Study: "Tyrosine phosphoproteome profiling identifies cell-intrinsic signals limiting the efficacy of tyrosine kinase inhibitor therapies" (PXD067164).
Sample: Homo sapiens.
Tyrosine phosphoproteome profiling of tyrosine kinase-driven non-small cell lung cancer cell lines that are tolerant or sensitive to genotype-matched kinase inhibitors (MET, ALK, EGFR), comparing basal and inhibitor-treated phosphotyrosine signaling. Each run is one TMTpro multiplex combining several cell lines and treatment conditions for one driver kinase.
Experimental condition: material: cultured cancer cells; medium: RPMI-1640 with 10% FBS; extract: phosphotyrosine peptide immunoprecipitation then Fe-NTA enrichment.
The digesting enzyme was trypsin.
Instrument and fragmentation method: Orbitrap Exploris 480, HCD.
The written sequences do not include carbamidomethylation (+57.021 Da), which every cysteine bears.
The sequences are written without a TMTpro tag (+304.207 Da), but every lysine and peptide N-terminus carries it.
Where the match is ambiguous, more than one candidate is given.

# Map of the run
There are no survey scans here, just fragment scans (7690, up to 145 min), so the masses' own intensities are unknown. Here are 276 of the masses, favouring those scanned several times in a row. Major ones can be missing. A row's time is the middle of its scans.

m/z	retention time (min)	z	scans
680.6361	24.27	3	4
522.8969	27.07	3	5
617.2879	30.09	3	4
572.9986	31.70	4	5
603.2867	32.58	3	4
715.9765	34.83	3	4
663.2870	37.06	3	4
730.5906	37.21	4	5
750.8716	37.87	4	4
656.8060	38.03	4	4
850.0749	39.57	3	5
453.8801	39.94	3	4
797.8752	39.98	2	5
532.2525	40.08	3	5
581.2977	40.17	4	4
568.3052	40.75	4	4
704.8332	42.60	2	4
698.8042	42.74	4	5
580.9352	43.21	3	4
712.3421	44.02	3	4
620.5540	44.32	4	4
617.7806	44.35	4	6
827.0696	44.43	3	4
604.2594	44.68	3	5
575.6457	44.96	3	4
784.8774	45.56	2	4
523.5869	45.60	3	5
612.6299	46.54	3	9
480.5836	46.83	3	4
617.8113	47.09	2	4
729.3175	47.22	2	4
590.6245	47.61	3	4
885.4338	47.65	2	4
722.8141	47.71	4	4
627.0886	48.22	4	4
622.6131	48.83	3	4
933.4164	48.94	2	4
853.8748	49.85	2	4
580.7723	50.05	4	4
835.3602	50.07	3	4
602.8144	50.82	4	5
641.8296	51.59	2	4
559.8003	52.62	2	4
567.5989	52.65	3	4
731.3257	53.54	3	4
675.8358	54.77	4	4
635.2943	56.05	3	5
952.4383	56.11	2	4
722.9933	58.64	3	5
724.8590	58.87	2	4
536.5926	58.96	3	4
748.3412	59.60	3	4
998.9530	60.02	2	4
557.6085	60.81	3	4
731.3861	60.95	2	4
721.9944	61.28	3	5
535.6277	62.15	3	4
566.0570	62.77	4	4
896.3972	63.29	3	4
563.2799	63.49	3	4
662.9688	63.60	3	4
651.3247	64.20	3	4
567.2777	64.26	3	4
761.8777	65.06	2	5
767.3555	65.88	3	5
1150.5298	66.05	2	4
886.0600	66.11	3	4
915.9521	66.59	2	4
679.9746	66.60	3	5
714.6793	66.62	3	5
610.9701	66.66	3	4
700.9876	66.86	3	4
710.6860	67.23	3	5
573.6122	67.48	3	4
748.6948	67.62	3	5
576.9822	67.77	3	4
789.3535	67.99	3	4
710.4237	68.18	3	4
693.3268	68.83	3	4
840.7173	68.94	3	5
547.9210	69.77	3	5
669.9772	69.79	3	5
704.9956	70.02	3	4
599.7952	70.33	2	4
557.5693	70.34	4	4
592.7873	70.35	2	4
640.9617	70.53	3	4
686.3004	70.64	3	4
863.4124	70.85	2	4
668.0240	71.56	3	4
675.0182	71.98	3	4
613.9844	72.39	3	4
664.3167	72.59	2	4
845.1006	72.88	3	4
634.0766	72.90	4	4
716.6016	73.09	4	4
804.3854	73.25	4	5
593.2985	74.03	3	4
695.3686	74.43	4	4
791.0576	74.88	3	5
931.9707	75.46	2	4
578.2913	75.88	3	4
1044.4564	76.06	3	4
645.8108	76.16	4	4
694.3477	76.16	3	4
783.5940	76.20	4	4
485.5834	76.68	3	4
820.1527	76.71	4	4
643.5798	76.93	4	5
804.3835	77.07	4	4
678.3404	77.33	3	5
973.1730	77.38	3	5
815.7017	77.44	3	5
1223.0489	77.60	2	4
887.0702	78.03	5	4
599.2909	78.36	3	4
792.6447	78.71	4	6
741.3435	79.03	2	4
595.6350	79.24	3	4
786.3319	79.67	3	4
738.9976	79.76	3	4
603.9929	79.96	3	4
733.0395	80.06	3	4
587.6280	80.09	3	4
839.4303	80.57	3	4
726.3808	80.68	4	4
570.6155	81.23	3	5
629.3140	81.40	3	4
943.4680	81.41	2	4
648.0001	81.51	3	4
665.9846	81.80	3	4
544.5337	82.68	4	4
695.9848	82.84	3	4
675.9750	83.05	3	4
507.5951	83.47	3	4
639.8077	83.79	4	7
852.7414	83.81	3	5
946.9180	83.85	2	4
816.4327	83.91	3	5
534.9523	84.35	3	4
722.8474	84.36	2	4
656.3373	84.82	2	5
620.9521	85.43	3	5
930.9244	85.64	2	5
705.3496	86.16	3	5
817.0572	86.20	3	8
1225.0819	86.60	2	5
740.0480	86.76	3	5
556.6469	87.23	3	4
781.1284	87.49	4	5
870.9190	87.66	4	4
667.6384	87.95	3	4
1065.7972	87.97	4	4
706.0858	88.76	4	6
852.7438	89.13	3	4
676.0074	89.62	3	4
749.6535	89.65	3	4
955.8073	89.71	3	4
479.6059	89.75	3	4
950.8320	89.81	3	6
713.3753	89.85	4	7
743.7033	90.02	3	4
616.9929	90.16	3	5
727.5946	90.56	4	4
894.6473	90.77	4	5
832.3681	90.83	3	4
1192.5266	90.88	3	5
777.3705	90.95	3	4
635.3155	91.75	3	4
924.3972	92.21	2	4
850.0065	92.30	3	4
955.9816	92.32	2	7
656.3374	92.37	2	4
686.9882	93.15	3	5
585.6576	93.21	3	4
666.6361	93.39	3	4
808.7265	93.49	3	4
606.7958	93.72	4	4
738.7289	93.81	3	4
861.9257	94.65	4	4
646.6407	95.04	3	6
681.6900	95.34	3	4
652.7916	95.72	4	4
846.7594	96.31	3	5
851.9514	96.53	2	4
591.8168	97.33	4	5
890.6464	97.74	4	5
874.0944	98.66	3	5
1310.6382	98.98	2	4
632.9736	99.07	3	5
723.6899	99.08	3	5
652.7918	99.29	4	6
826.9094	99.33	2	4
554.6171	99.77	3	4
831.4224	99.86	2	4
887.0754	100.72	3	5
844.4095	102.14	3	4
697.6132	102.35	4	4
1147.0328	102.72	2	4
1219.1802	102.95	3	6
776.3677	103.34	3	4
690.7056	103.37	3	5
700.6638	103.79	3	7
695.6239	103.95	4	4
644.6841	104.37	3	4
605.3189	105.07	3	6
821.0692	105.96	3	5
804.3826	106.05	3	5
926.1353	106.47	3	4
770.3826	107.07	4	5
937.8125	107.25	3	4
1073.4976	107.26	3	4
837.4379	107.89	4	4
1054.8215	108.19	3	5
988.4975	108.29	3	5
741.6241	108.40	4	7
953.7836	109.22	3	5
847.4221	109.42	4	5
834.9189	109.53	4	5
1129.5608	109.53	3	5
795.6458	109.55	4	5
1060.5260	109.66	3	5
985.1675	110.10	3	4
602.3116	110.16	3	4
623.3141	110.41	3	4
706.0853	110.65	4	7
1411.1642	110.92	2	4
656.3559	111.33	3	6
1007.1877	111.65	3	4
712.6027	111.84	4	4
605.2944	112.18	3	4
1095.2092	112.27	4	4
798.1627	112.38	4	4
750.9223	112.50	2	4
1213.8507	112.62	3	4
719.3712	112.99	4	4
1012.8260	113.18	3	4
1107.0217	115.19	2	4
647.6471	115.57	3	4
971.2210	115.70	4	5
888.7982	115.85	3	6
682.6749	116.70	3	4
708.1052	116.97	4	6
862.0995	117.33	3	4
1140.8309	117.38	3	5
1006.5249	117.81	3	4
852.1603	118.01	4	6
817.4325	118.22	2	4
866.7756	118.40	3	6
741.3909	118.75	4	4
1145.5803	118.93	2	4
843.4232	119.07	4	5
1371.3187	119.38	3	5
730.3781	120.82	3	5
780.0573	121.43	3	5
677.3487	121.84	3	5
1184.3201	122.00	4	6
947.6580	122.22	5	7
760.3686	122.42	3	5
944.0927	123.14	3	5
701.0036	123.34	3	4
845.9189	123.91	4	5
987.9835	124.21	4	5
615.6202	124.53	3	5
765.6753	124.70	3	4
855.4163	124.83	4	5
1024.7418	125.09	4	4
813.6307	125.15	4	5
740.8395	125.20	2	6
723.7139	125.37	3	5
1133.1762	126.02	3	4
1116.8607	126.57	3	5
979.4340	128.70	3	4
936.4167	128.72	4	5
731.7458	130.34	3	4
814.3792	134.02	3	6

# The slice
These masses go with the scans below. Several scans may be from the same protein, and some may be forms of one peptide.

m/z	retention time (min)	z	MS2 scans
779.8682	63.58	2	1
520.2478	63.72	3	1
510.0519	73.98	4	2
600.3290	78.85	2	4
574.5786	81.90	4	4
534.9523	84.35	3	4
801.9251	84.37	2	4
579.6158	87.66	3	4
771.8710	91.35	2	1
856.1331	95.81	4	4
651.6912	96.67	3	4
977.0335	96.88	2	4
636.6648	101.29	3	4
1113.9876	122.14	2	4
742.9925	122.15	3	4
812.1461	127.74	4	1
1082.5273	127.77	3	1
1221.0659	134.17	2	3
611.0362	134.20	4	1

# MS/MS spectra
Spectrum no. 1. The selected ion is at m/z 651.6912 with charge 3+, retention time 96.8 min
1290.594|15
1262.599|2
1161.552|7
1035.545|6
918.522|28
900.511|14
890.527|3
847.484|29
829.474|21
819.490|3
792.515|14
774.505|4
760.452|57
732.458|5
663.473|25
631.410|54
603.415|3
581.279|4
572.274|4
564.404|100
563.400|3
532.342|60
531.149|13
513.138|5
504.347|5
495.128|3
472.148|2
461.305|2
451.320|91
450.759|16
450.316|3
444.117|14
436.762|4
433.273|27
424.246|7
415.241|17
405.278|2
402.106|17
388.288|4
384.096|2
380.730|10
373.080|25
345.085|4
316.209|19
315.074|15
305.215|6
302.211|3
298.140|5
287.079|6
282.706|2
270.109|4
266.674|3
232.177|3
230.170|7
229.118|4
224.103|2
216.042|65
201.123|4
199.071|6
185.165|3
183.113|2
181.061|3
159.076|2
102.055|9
Leading candidate: QVVESAY[+79.9663]EVIK
Reliability: secure
From: L-lactate dehydrogenase A chain (LDHA, P00338)
Fragment annotation:
E immonium 102.055
int SA 159.076
int VE-CO 201.123
Y(ph) immonium 216.042
int VE 229.118
y2(2+) 282.706
int AY[+79.9663]-CO 287.079
cleaved tag 305.215
int AY[+79.9663] 315.074
int Y[+79.9663]E-CO 345.085
int Y[+79.9663]E 373.080
int SAY[+79.9663]-H2O 384.096
int SAY[+79.9663] 402.106
a1 405.278
b1 433.273
int AY[+79.9663]E 444.117
y1 451.320
int Y[+79.9663]EV 472.148
a2 504.347
int ESAY[+79.9663] 531.149
b2 532.342
y2 564.404
a3 603.415
b3 631.410
y3 663.473
a4 732.458
b4 760.452
y4-H2O 774.505
y4 792.515
a5 819.490
b5-H2O 829.474
b5 847.484
a6 890.527
b6-H2O 900.511
b6 918.522
y5 1035.545
b7 1161.552
a8 1262.599
b8 1290.594

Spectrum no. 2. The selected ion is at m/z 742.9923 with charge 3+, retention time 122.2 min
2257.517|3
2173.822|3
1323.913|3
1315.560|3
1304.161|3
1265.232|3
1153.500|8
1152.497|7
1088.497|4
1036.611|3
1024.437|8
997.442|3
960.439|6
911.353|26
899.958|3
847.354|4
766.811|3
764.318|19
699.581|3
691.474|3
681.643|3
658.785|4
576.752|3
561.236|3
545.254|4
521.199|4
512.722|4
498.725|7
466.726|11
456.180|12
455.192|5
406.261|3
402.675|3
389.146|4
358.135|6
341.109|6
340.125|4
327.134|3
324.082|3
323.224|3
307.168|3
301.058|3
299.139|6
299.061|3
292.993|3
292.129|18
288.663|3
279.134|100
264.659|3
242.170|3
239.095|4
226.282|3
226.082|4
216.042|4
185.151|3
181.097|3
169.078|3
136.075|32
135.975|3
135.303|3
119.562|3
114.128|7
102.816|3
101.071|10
Leading candidate: TY[+79.9663]DM[+15.9949]IQYYQNDIPY
Reliability: secure
From: Phosphatidylinositol 4-kinase alpha (PI4KA, P42356)
Fragment annotation:
Q immonium 101.071
Y immonium 136.075
Y(ph) immonium 216.042
y2 279.134
int QY 292.129
int YY-CO 299.139
int YY 327.134
int QND 358.135
b1 406.261
int QYY 455.192
int YQND 521.199
b3 764.318
b4-CH4SO 847.354
b4 911.353
b5-CH4SO 960.439
b5 1024.437
b6-CH4SO 1088.497
b6 1152.497
b6+i 1153.500
b7 1315.560

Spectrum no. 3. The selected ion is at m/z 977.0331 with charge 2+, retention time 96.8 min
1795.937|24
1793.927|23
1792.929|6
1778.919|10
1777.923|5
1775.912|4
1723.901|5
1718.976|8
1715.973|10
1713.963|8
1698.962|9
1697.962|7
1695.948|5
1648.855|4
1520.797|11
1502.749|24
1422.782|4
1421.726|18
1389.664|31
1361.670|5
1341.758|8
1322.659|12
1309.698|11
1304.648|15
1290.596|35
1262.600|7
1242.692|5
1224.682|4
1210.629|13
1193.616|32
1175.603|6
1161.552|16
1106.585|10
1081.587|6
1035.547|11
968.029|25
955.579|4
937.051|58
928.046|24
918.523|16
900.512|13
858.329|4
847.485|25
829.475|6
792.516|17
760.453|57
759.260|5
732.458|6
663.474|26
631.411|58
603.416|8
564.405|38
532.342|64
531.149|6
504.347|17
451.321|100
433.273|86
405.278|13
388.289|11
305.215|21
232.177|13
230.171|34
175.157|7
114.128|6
The same neutral mass as scan 1, at another charge and at about the same time. Recurring here: that scan's b6, b7, b8, y1, y2, y3, y4 and y5.
Leading candidate: QVVESAY[+79.9663]EVIK
Reliability: secure
From: L-lactate dehydrogenase A chain (LDHA, P00338)
Fragment annotation:
cleaved tag 305.215
a1 405.278
b1 433.273
y1 451.321
a2 504.347
int ESAY[+79.9663] 531.149
b2 532.342
y2 564.405
a3 603.416
b3 631.411
y3 663.474
a4 732.458
b4 760.453
y4 792.516
b5-H2O 829.475
b5 847.485
b6-H2O 900.512
b6 918.523
precursor-H3PO4(2+) 928.046
precursor-H2O(2+) 968.029
y5 1035.547
y6 1106.585
b7 1161.552
y7-H2O 1175.603
y7 1193.616
a8 1262.600
b8 1290.596
y8-H2O 1304.648
y8 1322.659
a9 1361.670
b9 1389.664
y9 1421.726
b10 1502.749
y10 1520.797

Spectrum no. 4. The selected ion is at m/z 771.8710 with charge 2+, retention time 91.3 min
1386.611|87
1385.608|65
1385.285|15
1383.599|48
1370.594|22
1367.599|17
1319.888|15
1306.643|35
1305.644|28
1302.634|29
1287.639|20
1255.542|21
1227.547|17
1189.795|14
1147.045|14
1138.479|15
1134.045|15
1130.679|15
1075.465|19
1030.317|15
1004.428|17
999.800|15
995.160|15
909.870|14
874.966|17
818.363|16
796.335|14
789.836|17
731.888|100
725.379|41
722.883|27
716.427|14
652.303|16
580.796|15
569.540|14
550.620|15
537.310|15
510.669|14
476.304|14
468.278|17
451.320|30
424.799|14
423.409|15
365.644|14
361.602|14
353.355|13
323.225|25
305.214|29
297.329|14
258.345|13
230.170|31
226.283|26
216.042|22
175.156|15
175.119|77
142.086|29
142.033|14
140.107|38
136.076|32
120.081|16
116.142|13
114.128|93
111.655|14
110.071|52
Leading candidate: YAGEVY[+79.9663]GMIR
Reliability: secure
From: Phosphatidylinositol 4-kinase alpha (PI4KA, P42356)
Fragment annotation:
Y immonium 136.076
y1 175.119
Y(ph) immonium 216.042
cleaved tag 305.214
b1 468.278
precursor-H3PO4(2+) 722.883
b4 725.379
y6 818.363
y8 1004.428
y9 1075.465
a8 1227.547
b8 1255.542

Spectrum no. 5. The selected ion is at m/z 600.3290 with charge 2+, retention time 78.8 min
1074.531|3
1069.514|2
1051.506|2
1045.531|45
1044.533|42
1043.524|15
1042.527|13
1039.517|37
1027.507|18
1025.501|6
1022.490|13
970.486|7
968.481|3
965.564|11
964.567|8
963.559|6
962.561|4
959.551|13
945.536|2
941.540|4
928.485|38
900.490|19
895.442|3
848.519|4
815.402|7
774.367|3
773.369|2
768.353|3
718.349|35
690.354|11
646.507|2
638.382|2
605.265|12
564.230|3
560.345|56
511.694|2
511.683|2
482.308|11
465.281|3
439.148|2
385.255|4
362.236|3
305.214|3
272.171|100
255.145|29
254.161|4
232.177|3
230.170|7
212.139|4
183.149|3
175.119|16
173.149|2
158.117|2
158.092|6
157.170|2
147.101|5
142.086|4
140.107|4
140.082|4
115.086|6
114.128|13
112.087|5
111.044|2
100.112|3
Leading candidate: GY[+79.9663]LPLPR
Reliability: secure
From: Choline/ethanolamine transporter FLVCR1 (FLVCR1, Q9Y5Y0)
Fragment annotation:
R-NH3 immonium 112.087
y1-NH3 158.092
y1 175.119
y2-H2O 254.161
y2-NH3 255.145
y2 272.171
cleaved tag 305.214
b1 362.236
y3 385.255
y4-NH3 465.281
y4 482.308
b2 605.265
a3 690.354
b3 718.349
b4 815.402
a5 900.490
b5 928.485

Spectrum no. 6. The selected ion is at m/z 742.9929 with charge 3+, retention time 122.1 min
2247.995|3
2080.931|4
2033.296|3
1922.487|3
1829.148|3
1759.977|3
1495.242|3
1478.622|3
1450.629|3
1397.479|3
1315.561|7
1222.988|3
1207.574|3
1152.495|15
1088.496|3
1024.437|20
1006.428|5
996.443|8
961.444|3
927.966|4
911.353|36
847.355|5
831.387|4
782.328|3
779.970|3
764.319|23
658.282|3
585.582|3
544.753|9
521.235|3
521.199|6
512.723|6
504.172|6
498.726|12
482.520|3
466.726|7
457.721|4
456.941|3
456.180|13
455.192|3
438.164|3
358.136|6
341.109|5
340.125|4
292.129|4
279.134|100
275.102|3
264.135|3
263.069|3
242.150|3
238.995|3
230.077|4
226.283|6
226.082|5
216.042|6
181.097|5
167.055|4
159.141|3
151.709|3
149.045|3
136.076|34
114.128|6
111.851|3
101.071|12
The same precursor as scan 2 and at about the same time. The peaks in common include that scan's b3, b4, b5, b6, b7 and y2.
Leading candidate: TY[+79.9663]DM[+15.9949]IQYYQNDIPY
Reliability: secure
From: Phosphatidylinositol 4-kinase alpha (PI4KA, P42356)
Fragment annotation:
Q immonium 101.071
Y immonium 136.076
Y(ph) immonium 216.042
int ND 230.077
int IQ 242.150
int DM[+15.9949] 263.069
int QY-CO 264.135
y2 279.134
int QY 292.129
int QND 358.136
int QYY 455.192
int YQND 521.199
b3 764.319
b4-CH4SO 847.355
b4 911.353
a5 996.443
b5-H2O 1006.428
b5 1024.437
b6-CH4SO 1088.496
b6 1152.495
b7 1315.561
a8 1450.629
b8 1478.622

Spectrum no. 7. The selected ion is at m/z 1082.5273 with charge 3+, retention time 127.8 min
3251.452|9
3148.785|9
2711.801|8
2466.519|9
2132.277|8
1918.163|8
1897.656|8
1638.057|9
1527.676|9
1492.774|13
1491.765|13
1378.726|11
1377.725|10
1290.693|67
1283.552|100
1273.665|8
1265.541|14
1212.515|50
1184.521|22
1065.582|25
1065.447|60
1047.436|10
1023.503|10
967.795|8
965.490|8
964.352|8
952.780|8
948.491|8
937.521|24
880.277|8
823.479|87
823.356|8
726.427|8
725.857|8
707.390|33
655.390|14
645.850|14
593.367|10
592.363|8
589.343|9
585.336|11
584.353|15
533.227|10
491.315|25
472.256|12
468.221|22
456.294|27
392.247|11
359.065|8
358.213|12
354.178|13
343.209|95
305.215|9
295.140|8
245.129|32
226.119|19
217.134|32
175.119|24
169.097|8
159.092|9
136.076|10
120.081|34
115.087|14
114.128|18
Leading candidate: SVTDY[+79.9663]DFAPFLNNSPQQNPAAQIPAR
Reliability: secure
From: Unconventional myosin-VI (MYO6, Q9UM54)
Fragment annotation:
F immonium 120.081
Y immonium 136.076
int AP 169.097
y1 175.119
int PF-CO 217.134
int PQ 226.119
int PF 245.129
cleaved tag 305.215
y3 343.209
int PQQ 354.178
int PFL 358.213
int DY[+79.9663] 359.065
b1 392.247
y4 456.294
int PQQN 468.221
int PFLN 472.256
b2 491.315
y5 584.353
b3 592.363
y12(2+) 645.850
y6 655.390
b4 707.390
y7 726.427
y8 823.479
y9 937.521
b6-H2O 1047.436
b6 1065.447
y10 1065.582
a7 1184.521
b7 1212.515
b8-H2O 1265.541
y12-NH3 1273.665
b8 1283.552
y12 1290.693
y13 1377.725
y13+i 1378.726
y14 1491.765
y14+i 1492.774
b10 1527.676

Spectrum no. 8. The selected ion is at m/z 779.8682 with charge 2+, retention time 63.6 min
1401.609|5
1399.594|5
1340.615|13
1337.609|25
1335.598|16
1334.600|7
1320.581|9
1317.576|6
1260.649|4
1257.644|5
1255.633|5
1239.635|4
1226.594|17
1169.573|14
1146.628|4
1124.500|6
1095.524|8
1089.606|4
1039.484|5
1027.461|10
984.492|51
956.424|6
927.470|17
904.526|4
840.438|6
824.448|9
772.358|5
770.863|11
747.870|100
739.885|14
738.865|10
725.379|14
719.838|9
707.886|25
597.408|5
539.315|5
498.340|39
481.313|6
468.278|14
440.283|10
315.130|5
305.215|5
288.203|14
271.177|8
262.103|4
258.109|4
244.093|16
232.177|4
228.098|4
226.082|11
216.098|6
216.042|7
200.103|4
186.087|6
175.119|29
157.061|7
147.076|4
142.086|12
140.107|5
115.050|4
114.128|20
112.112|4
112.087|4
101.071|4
Relative to scan 4, this peptide measures about 15.99 Da heavier. Recurring here: that scan's b1, b4 and y1.
Leading candidate: YAGEVY[+79.9663]GM[+15.9949]IR
Reliability: secure
From: Phosphatidylinositol 4-kinase alpha (PI4KA, P42356)
Fragment annotation:
R-NH3 immonium 112.087
y1 175.119
Y(ph) immonium 216.042
y2-NH3 271.177
y2 288.203
cleaved tag 305.215
a1 440.283
b1 468.278
b2 539.315
b4 725.379
precursor-CH4SO(2+) 747.870
precursor-H2O(2+) 770.863
b5 824.448
y8-CH4SO 956.424
y9-CH4SO 1027.461
b7 1124.500

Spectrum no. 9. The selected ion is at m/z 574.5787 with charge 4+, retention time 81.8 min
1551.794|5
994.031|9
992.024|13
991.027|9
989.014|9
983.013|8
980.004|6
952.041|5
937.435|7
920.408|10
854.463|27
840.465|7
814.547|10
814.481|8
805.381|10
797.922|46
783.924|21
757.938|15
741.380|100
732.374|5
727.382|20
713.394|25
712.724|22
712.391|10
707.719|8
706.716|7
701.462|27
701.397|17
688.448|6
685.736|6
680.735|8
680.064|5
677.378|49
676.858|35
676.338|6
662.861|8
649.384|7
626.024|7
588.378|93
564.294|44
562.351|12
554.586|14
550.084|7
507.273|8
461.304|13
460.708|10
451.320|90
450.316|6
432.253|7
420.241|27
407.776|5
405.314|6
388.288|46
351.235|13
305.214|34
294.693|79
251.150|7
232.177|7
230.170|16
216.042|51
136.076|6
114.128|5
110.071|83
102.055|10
Leading candidate: DSGLY[+79.9663]KELLHK
Reliability: secure
From: Sodium-dependent phosphate transporter 1 (SLC20A1, Q8WUM9)
Fragment annotation:
E immonium 102.055
H immonium 110.071
Y immonium 136.076
Y(ph) immonium 216.042
int LH 251.150
y2(2+) 294.693
cleaved tag 305.214
y3(2+) 351.235
y4(2+) 407.776
b1 420.241
y1 451.320
b2 507.273
precursor-H3PO4(4+) 550.084
int KE 562.351
b3 564.294
y2 588.378
y10(3+) 626.024
a4 649.384
int Y[+79.9663]K 676.338
b6(2+) 676.858
b4 677.378
y6(2+) 688.448
y3 701.462
b7-H2O(2+) 732.374
b7(2+) 741.380
b8(2+) 797.922
int Y[+79.9663]KE 805.381
y4 814.547
b9(2+) 854.463
b5 920.408

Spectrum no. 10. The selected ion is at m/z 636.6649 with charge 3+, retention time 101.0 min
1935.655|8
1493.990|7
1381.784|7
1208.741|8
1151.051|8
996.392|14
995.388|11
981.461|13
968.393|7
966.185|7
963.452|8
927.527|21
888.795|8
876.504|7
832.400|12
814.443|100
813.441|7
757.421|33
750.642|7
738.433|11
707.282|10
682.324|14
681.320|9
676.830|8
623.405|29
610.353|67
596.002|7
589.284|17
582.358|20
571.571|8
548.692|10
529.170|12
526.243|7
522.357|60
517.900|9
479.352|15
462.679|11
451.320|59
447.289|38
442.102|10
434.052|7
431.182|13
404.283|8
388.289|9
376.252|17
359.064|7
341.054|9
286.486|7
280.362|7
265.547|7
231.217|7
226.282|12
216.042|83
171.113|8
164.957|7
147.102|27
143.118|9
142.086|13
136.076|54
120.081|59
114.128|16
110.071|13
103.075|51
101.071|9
Leading candidate: AAYFGIY[+79.9663]DTAK
Reliability: secure
From: ADP/ATP translocase 2 (SLC25A5, P05141)
Fragment annotation:
F immonium 120.081
Y immonium 136.076
int GI-CO 143.118
int GI 171.113
Y(ph) immonium 216.042
int Y[+79.9663]D 359.064
b1 376.252
b2 447.289
y1 451.320
y2 522.357
int GIY[+79.9663]D 529.170
a3 582.358
b3 610.353
y3 623.405
y4 738.433
b4 757.421
b5 814.443
b6 927.527
y5-H2O 963.452
y5 981.461

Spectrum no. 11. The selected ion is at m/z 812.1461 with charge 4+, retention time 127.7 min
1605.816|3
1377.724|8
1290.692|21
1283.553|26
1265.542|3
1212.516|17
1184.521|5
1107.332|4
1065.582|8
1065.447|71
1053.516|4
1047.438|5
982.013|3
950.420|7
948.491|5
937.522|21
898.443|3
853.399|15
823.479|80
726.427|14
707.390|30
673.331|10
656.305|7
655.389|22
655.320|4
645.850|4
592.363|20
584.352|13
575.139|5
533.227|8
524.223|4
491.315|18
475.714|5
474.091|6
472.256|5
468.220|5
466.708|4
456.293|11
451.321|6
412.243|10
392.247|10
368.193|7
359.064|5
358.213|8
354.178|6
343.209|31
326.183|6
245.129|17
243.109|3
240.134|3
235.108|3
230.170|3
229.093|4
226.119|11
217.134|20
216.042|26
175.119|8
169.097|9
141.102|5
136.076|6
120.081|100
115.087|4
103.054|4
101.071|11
The same neutral mass as scan 7, at another charge and at about the same time. The peaks in common include scan 7's y6, y7, y8, y9, y10, y12, y12(2+) and y13.
Leading candidate: SVTDY[+79.9663]DFAPFLNNSPQQNPAAQIPAR
Reliability: secure
From: Unconventional myosin-VI (MYO6, Q9UM54)
Fragment annotation:
Q immonium 101.071
F immonium 120.081
Y immonium 136.076
int AP-CO 141.102
int AP 169.097
y1 175.119
Y(ph) immonium 216.042
int PF-CO 217.134
int PQ 226.119
int NN 229.093
int PAA 240.134
int QN 243.109
int PF 245.129
y3-NH3 326.183
y3 343.209
int PQQ 354.178
int PFL 358.213
int DY[+79.9663] 359.064
int PAAQ 368.193
b1 392.247
y8(2+) 412.243
y4 456.293
int PQQN 468.220
int PFLN 472.256
int DY[+79.9663]D 474.091
b2 491.315
int TDY[+79.9663]D 575.139
y5 584.352
b3 592.363
y12(2+) 645.850
y6 655.389
int PFLNNS 673.331
b4 707.390
y7 726.427
y8 823.479
y9 937.522
b5 950.420
y18(2+) 982.013
b6-H2O 1047.438
b6 1065.447
y10 1065.582
a7 1184.521
b7 1212.516
b8-H2O 1265.542
b8 1283.553
y12 1290.692
y13 1377.724
y15 1605.816

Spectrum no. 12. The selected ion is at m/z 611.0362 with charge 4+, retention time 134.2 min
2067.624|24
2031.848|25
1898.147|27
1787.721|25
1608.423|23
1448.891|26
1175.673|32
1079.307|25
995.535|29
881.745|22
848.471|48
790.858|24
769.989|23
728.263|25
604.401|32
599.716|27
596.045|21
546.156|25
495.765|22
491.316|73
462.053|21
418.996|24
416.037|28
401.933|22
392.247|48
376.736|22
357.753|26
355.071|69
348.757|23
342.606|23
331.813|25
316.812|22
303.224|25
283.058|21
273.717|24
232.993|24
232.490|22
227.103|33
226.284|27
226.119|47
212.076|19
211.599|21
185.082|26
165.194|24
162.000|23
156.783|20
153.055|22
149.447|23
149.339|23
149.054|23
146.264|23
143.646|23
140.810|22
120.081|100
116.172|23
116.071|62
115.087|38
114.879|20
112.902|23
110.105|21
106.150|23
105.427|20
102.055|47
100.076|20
Leading candidate: SVLEDFFTATEGQY[+79.9663]QPQP
Reliability: uncertain
Alternative assignments: SVLEDFFT[+79.9663]ATEGQYQPQP (outside chance); SVLEDFFTAT[+79.9663]EGQYQPQP (outside chance)
Positional isomers that this scan does not fully resolve.
From: Tyrosine-protein kinase Lck (LCK, P06239)
Fragment annotation, assuming the first:
E immonium 102.055
y1 116.071
F immonium 120.081
y2-H2O 226.119
y2-NH3 227.103
b1 392.247
b2 491.316
b3 604.401
b5 848.471
b6 995.535

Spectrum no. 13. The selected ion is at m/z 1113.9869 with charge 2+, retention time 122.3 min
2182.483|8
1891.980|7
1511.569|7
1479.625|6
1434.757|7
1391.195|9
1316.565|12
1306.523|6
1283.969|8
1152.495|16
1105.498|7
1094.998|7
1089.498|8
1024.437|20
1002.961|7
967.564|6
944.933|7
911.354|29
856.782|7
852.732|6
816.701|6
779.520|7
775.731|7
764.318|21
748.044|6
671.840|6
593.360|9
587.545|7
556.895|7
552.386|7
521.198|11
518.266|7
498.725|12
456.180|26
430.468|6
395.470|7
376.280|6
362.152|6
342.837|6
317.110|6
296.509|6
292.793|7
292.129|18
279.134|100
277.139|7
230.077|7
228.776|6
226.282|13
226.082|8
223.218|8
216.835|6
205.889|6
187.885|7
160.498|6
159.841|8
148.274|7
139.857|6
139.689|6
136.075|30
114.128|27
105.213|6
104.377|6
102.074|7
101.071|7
Same neutral mass as scan 6, at another charge and at about the same time. Shared peaks include scan 6's b3, b4, b5, b6 and y2.
Leading candidate: TY[+79.9663]DM[+15.9949]IQYYQNDIPY
Reliability: probable
From: Phosphatidylinositol 4-kinase alpha (PI4KA, P42356)
Fragment annotation:
Q immonium 101.071
Y immonium 136.075
y2 279.134
int YQND 521.198
b3 764.318
b4 911.354
b5 1024.437
b6 1152.495

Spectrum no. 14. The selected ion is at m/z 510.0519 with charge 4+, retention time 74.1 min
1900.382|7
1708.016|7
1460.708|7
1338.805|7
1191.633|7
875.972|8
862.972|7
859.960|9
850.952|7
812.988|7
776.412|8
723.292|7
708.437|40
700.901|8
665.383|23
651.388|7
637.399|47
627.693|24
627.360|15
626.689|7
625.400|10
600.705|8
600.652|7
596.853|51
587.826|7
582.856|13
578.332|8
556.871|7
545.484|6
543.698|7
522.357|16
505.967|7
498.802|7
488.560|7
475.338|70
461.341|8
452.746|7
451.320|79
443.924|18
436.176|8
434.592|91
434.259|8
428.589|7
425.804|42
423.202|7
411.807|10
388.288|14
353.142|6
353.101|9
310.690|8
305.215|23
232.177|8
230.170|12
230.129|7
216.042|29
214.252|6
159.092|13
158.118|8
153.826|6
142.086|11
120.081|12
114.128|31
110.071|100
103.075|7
Leading candidate: LKVY[+79.9663]HAWK
Reliability: secure
From: Unconventional myosin-VI (MYO6, Q9UM54)
Fragment annotation:
H immonium 110.071
W immonium 159.092
Y(ph) immonium 216.042
cleaved tag 305.215
y2-NH3(2+) 310.690
b2(2+) 425.804
b5(3+) 443.924
y1 451.320
b3(2+) 475.338
b4(2+) 596.853
y2 637.399
b5(2+) 665.383
b6(2+) 700.901
y3 708.437

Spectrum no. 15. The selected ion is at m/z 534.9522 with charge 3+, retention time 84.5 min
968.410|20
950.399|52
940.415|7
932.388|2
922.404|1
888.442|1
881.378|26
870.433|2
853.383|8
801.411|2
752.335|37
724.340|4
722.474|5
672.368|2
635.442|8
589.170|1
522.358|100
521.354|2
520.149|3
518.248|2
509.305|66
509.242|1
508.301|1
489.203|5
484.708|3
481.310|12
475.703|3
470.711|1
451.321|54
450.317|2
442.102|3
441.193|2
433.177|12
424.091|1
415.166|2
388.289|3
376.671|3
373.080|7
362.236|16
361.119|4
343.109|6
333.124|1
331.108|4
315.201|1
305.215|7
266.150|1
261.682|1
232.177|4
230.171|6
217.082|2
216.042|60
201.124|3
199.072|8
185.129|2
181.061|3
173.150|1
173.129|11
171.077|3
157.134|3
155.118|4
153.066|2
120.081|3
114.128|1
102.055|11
Leading candidate: GFY[+79.9663]ESLAK
Reliability: secure
From: Pleckstrin homology domain-containing family A member 1 (PLEKHA1, Q9HB21)
Fragment annotation:
E immonium 102.055
F immonium 120.081
int LA-CO 157.134
int SL-CO 173.129
int LA 185.129
int ES-H2O 199.072
int SL 201.124
Y(ph) immonium 216.042
int ES 217.082
y2(2+) 261.682
cleaved tag 305.215
b1 362.236
int Y[+79.9663]E 373.080
y1 451.321
a2 481.310
b2 509.305
int FY[+79.9663]E 520.149
y2 522.358
y3 635.442
y4 722.474
a3 724.340
b3 752.335
a4 853.383
b4 881.378
a5 940.415
b5-H2O 950.399
b5 968.410

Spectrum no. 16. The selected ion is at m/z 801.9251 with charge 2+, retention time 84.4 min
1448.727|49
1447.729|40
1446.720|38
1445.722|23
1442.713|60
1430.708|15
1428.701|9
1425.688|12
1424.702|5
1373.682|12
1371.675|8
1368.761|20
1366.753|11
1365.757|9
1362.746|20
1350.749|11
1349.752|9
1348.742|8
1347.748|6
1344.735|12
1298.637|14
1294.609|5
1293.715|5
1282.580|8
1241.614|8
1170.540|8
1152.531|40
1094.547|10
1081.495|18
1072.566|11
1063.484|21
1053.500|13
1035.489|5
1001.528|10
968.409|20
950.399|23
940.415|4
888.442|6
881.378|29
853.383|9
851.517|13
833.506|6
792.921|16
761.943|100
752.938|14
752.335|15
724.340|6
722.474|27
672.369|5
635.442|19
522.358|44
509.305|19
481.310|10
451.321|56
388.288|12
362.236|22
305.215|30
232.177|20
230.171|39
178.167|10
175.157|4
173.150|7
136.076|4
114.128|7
Same neutral mass as scan 15, in a different charge state and at about the same time. Recurring here: that scan's b2, b3, b4, b5, y1, y2, y3 and y4.
Leading candidate: GFY[+79.9663]ESLAK
Reliability: secure
From: Pleckstrin homology domain-containing family A member 1 (PLEKHA1, Q9HB21)
Fragment annotation:
Y immonium 136.076
cleaved tag 305.215
b1 362.236
y1 451.321
a2 481.310
b2 509.305
y2 522.358
y3 635.442
y4 722.474
a3 724.340
b3 752.335
precursor-H3PO4(2+) 752.938
precursor-H2O(2+) 792.921
y5-H2O 833.506
y5 851.517
a4 853.383
b4 881.378
a5 940.415
b5-H2O 950.399
b5 968.409
a6 1053.500
b6-H2O 1063.484
b6 1081.495
y6 1094.547
b7 1152.531
y7 1241.614

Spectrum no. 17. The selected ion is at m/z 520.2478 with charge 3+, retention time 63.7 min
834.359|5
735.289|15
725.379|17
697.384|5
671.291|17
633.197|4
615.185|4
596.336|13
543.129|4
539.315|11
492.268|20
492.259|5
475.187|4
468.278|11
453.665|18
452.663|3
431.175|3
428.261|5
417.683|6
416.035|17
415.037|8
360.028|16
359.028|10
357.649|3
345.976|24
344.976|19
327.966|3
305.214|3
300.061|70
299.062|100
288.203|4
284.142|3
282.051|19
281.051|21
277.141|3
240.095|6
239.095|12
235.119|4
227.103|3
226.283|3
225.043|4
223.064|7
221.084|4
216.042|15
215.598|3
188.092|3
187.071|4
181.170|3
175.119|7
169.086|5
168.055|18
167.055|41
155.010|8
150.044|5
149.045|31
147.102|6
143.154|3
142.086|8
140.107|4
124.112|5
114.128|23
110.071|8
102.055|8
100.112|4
Same neutral mass as scan 8, in a different charge state and at about the same time. Shared peaks include that scan's b1, b2, b4, y1 and y2.
Leading candidate: YAGEVY[+79.9663]GM[+15.9949]IR
Reliability: probable
From: Phosphatidylinositol 4-kinase alpha (PI4KA, P42356)
Fragment annotation:
E immonium 102.055
y1 175.119
Y(ph) immonium 216.042
y2 288.203
cleaved tag 305.214
y6(2+) 417.683
y4-CH4SO 428.261
b1 468.278
y4 492.259
b2 539.315
b3 596.336
y5-CH4SO 671.291
a4 697.384
b4 725.379
y5 735.289
y6 834.359

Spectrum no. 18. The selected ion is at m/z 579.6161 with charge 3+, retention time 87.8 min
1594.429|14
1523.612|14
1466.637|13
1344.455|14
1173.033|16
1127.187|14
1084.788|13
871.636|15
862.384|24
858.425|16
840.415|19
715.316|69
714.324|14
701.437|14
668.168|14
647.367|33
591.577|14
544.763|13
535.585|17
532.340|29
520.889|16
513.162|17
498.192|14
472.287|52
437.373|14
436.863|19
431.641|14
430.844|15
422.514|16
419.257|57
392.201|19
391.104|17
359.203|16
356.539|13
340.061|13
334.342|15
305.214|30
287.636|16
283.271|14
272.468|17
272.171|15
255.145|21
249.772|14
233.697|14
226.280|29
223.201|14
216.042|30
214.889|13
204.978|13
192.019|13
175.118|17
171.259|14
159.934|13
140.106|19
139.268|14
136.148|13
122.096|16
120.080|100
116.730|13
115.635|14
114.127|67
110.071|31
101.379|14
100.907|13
Leading candidate: NLDNGGFY[+79.9663]ISPR
Reliability: secure
From: Tyrosine-protein kinase Lck (LCK, P06239)
Fragment annotation:
F immonium 120.080
y1 175.118
Y(ph) immonium 216.042
y2-NH3 255.145
y2 272.171
cleaved tag 305.214
y3 359.203
b1 419.257
y4 472.287
b2 532.340
b3 647.367
y5 715.316
b6-NH3 858.425
y6 862.384

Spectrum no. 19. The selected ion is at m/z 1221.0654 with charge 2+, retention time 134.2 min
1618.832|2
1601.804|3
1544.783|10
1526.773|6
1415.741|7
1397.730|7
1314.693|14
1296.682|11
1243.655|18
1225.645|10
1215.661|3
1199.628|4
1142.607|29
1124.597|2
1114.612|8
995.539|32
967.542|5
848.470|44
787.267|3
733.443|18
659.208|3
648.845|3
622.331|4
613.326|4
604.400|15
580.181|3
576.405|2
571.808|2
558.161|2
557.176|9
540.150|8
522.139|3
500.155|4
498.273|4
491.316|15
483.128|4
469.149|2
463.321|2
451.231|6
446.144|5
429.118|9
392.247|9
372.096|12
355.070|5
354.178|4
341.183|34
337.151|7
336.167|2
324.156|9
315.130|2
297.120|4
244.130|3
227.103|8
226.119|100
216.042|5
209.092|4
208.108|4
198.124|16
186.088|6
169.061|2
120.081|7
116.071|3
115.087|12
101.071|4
Leading candidate: SVLEDFFTATEGQY[+79.9663]QPQP
Reliability: secure
From: Tyrosine-protein kinase Lck (LCK, P06239)
Fragment annotation:
Q immonium 101.071
y1 116.071
F immonium 120.081
int GQ 186.088
Y(ph) immonium 216.042
y2-H2O 226.119
y2-NH3 227.103
y2 244.130
int EGQ-H2O 297.120
int EGQ 315.130
y3-NH3 324.156
y3 341.183
int QPQ 354.178
int QY[+79.9663] 372.096
b1 392.247
int GQY[+79.9663] 429.118
y4-H2O 451.231
a2 463.321
int Y[+79.9663]QP 469.149
b2 491.316
int QY[+79.9663]Q 500.155
int GQY[+79.9663]Q 557.176
int EGQY[+79.9663] 558.161
a3 576.405
b3 604.400
b4 733.443
b5 848.470
a6 967.542
b6 995.539
a7 1114.612
b7-H2O 1124.597
b7 1142.607
a8 1215.661
b8-H2O 1225.645
b8 1243.655
b9-H2O 1296.682
b9 1314.693
b10-H2O 1397.730
b10 1415.741
b11-H2O 1526.773
b11 1544.783
b12 1601.804

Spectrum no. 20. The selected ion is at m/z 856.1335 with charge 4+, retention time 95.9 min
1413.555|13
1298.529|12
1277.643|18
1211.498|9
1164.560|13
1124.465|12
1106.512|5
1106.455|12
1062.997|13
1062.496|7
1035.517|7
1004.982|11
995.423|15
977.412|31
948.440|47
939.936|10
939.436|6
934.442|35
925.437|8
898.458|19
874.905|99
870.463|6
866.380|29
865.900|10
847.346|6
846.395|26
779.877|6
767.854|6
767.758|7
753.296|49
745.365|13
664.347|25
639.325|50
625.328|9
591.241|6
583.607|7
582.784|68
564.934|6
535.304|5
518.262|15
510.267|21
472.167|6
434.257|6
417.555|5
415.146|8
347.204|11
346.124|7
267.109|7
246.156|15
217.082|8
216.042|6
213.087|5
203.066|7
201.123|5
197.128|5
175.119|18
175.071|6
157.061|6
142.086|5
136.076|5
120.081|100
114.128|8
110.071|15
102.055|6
Leading candidate: ETEPHHELPDSDGFLDSSEEIY[+79.9663]YTAR
Reliability: probable
From: Mitogen-activated protein kinase kinase kinase kinase 3 (MAP4K3, Q8IVH8)
Fragment annotation:
E immonium 102.055
H immonium 110.071
F immonium 120.081
Y immonium 136.076
int SS-H2O 157.061
int SS 175.071
y1 175.119
int DS 203.066
int PD 213.087
Y(ph) immonium 216.042
int SE 217.082
y2 246.156
int HE 267.109
int SEE 346.124
y3 347.204
int PDSD 415.146
b1 434.257
int PDSDG 472.167
y4 510.267
b6(2+) 518.262
b2 535.304
b7(2+) 582.784
b13(3+) 583.607
b8(2+) 639.325
b3 664.347
b10(2+) 745.365
y5 753.296
b11-H2O(2+) 779.877
b12(2+) 846.395
b13-H2O(2+) 865.900
y6 866.380
a5 870.463
b13(2+) 874.905
b5 898.458
b14-H2O(2+) 939.436
b14-H2O(2+)+i 939.936
b14(2+) 948.440
y7-H2O 977.412
y7 995.423
b15(2+) 1004.982
b6 1035.517
b16(2+) 1062.496
b16(2+)+i 1062.997
y8-H2O 1106.455
y8 1124.465
b7 1164.560
y9 1211.498
b8 1277.643
y10 1298.529
y11 1413.555

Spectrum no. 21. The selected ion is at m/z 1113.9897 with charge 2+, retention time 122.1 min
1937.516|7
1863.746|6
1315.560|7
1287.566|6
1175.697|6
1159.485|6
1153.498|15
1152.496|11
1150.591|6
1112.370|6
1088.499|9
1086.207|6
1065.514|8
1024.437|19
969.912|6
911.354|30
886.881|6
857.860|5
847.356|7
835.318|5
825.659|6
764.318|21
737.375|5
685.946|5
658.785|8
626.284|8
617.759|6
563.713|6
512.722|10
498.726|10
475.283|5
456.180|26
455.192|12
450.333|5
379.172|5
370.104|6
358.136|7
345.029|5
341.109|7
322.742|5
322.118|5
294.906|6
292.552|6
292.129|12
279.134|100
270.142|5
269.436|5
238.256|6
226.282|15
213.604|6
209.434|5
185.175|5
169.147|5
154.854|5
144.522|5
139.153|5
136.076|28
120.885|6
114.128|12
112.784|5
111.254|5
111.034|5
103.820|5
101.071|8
The same precursor as scan 13 and at about the same time. The peaks in common include that scan's b3, b4, b5, b6 and y2.
Leading candidate: TY[+79.9663]DM[+15.9949]IQYYQNDIPY
Reliability: probable
From: Phosphatidylinositol 4-kinase alpha (PI4KA, P42356)
Fragment annotation:
Q immonium 101.071
Y immonium 136.076
y2 279.134
int QND 358.136
int QYY 455.192
b3 764.318
b4-CH4SO 847.356
b4 911.354
b5 1024.437
b6-CH4SO 1088.499
b6 1152.496
b6+i 1153.498
a7 1287.566
b7 1315.560

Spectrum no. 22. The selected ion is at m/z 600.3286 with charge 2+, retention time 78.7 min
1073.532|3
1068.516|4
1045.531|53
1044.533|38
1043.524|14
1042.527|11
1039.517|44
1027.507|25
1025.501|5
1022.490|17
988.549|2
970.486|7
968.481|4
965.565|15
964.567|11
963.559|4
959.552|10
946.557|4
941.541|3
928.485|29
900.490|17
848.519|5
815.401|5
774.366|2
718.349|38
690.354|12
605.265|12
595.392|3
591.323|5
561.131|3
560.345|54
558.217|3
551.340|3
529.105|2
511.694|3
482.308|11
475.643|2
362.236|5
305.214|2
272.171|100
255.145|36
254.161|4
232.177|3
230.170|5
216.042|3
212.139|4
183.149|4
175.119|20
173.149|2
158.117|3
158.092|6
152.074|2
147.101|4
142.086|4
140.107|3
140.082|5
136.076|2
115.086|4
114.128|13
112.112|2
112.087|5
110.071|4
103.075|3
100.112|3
The same precursor as scan 5 and at about the same time. Shared peaks include that scan's b1, b2, b3, b4, b5, y1, y2 and y4.
Leading candidate: GY[+79.9663]LPLPR
Reliability: secure
From: Choline/ethanolamine transporter FLVCR1 (FLVCR1, Q9Y5Y0)
Fragment annotation:
R-NH3 immonium 112.087
Y immonium 136.076
y1-NH3 158.092
y1 175.119
Y(ph) immonium 216.042
y2-H2O 254.161
y2-NH3 255.145
y2 272.171
cleaved tag 305.214
b1 362.236
y4 482.308
precursor-H3PO4(2+) 551.340
precursor-H2O(2+) 591.323
y5 595.392
b2 605.265
a3 690.354
b3 718.349
b4 815.401
a5 900.490
b5 928.485

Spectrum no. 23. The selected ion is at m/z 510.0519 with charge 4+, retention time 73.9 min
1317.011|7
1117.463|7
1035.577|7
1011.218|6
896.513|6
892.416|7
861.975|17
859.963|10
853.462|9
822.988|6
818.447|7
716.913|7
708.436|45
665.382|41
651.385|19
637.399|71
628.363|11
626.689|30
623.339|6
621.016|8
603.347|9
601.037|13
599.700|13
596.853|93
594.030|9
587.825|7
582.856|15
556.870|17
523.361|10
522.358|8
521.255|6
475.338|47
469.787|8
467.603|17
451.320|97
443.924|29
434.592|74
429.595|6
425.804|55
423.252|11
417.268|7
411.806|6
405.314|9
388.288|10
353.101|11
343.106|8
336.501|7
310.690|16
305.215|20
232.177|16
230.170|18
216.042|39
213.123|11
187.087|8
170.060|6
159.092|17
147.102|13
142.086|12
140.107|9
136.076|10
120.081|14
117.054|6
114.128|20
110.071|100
The same precursor as scan 14 and at about the same time. The peaks in common include that scan's b2(2+), b3(2+), b4(2+), b5(2+), b5(3+), y1, y2 and y3.
Leading candidate: LKVY[+79.9663]HAWK
Reliability: secure
From: Unconventional myosin-VI (MYO6, Q9UM54)
Fragment annotation:
H immonium 110.071
Y immonium 136.076
W immonium 159.092
Y(ph) immonium 216.042
cleaved tag 305.215
y2-NH3(2+) 310.690
int VY[+79.9663] 343.106
y4(2+) 423.252
b2(2+) 425.804
b5(3+) 443.924
y1 451.320
b6(3+) 467.603
b3(2+) 475.338
b4(2+) 596.853
y2 637.399
b5(2+) 665.382
y3 708.436

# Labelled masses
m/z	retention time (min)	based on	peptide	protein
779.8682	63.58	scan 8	YAGEVY[+79.9663]GM[+15.9949]IR	PI4KA
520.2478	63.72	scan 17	YAGEVY[+79.9663]GM[+15.9949]IR	PI4KA
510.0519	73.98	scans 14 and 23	LKVY[+79.9663]HAWK	MYO6
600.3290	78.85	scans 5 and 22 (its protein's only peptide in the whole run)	GY[+79.9663]LPLPR	FLVCR1 (rests on one peptide)
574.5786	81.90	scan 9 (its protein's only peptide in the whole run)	DSGLY[+79.9663]KELLHK	SLC20A1 (rests on one peptide)
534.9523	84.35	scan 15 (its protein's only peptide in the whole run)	GFY[+79.9663]ESLAK	PLEKHA1 (rests on one peptide)
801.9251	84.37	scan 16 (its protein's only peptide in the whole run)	GFY[+79.9663]ESLAK	PLEKHA1 (rests on one peptide)
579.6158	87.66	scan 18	NLDNGGFY[+79.9663]ISPR	LCK
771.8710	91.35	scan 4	YAGEVY[+79.9663]GMIR	PI4KA
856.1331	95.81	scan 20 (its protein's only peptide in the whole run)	ETEPHHELPDSDGFLDSSEEIY[+79.9663]YTAR	MAP4K3 (rests on one peptide)
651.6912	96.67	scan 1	QVVESAY[+79.9663]EVIK	LDHA
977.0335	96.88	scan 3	QVVESAY[+79.9663]EVIK	LDHA
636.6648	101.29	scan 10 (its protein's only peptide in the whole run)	AAYFGIY[+79.9663]DTAK	SLC25A5 (rests on one peptide)
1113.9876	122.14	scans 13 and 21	TY[+79.9663]DM[+15.9949]IQYYQNDIPY	PI4KA
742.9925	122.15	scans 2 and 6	TY[+79.9663]DM[+15.9949]IQYYQNDIPY	PI4KA
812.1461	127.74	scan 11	SVTDY[+79.9663]DFAPFLNNSPQQNPAAQIPAR	MYO6
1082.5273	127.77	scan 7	SVTDY[+79.9663]DFAPFLNNSPQQNPAAQIPAR	MYO6
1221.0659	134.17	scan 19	SVLEDFFTATEGQY[+79.9663]QPQP	LCK
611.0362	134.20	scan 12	SVLEDFFTATEGQY[+79.9663]QPQP (site uncertain)	LCK

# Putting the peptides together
- Scans 2, 4, 6, 8, 13, 17 and 21: 2 peptides of Phosphatidylinositol 4-kinase alpha (PI4KA, P42356). These scans cover residues 1149-1158 and 2089-2102 of its 2102 residues.
- Scans 7, 11, 14 and 23: 2 peptides of Unconventional myosin-VI (MYO6, Q9UM54). These scans cover residues 1118-1125 and 1142-1167 of its 1294 residues.
- Scans 12, 18 and 19: 2 peptides of Tyrosine-protein kinase Lck (LCK, P06239). These scans cover residues 185-196 and 492-509 of its 509 residues.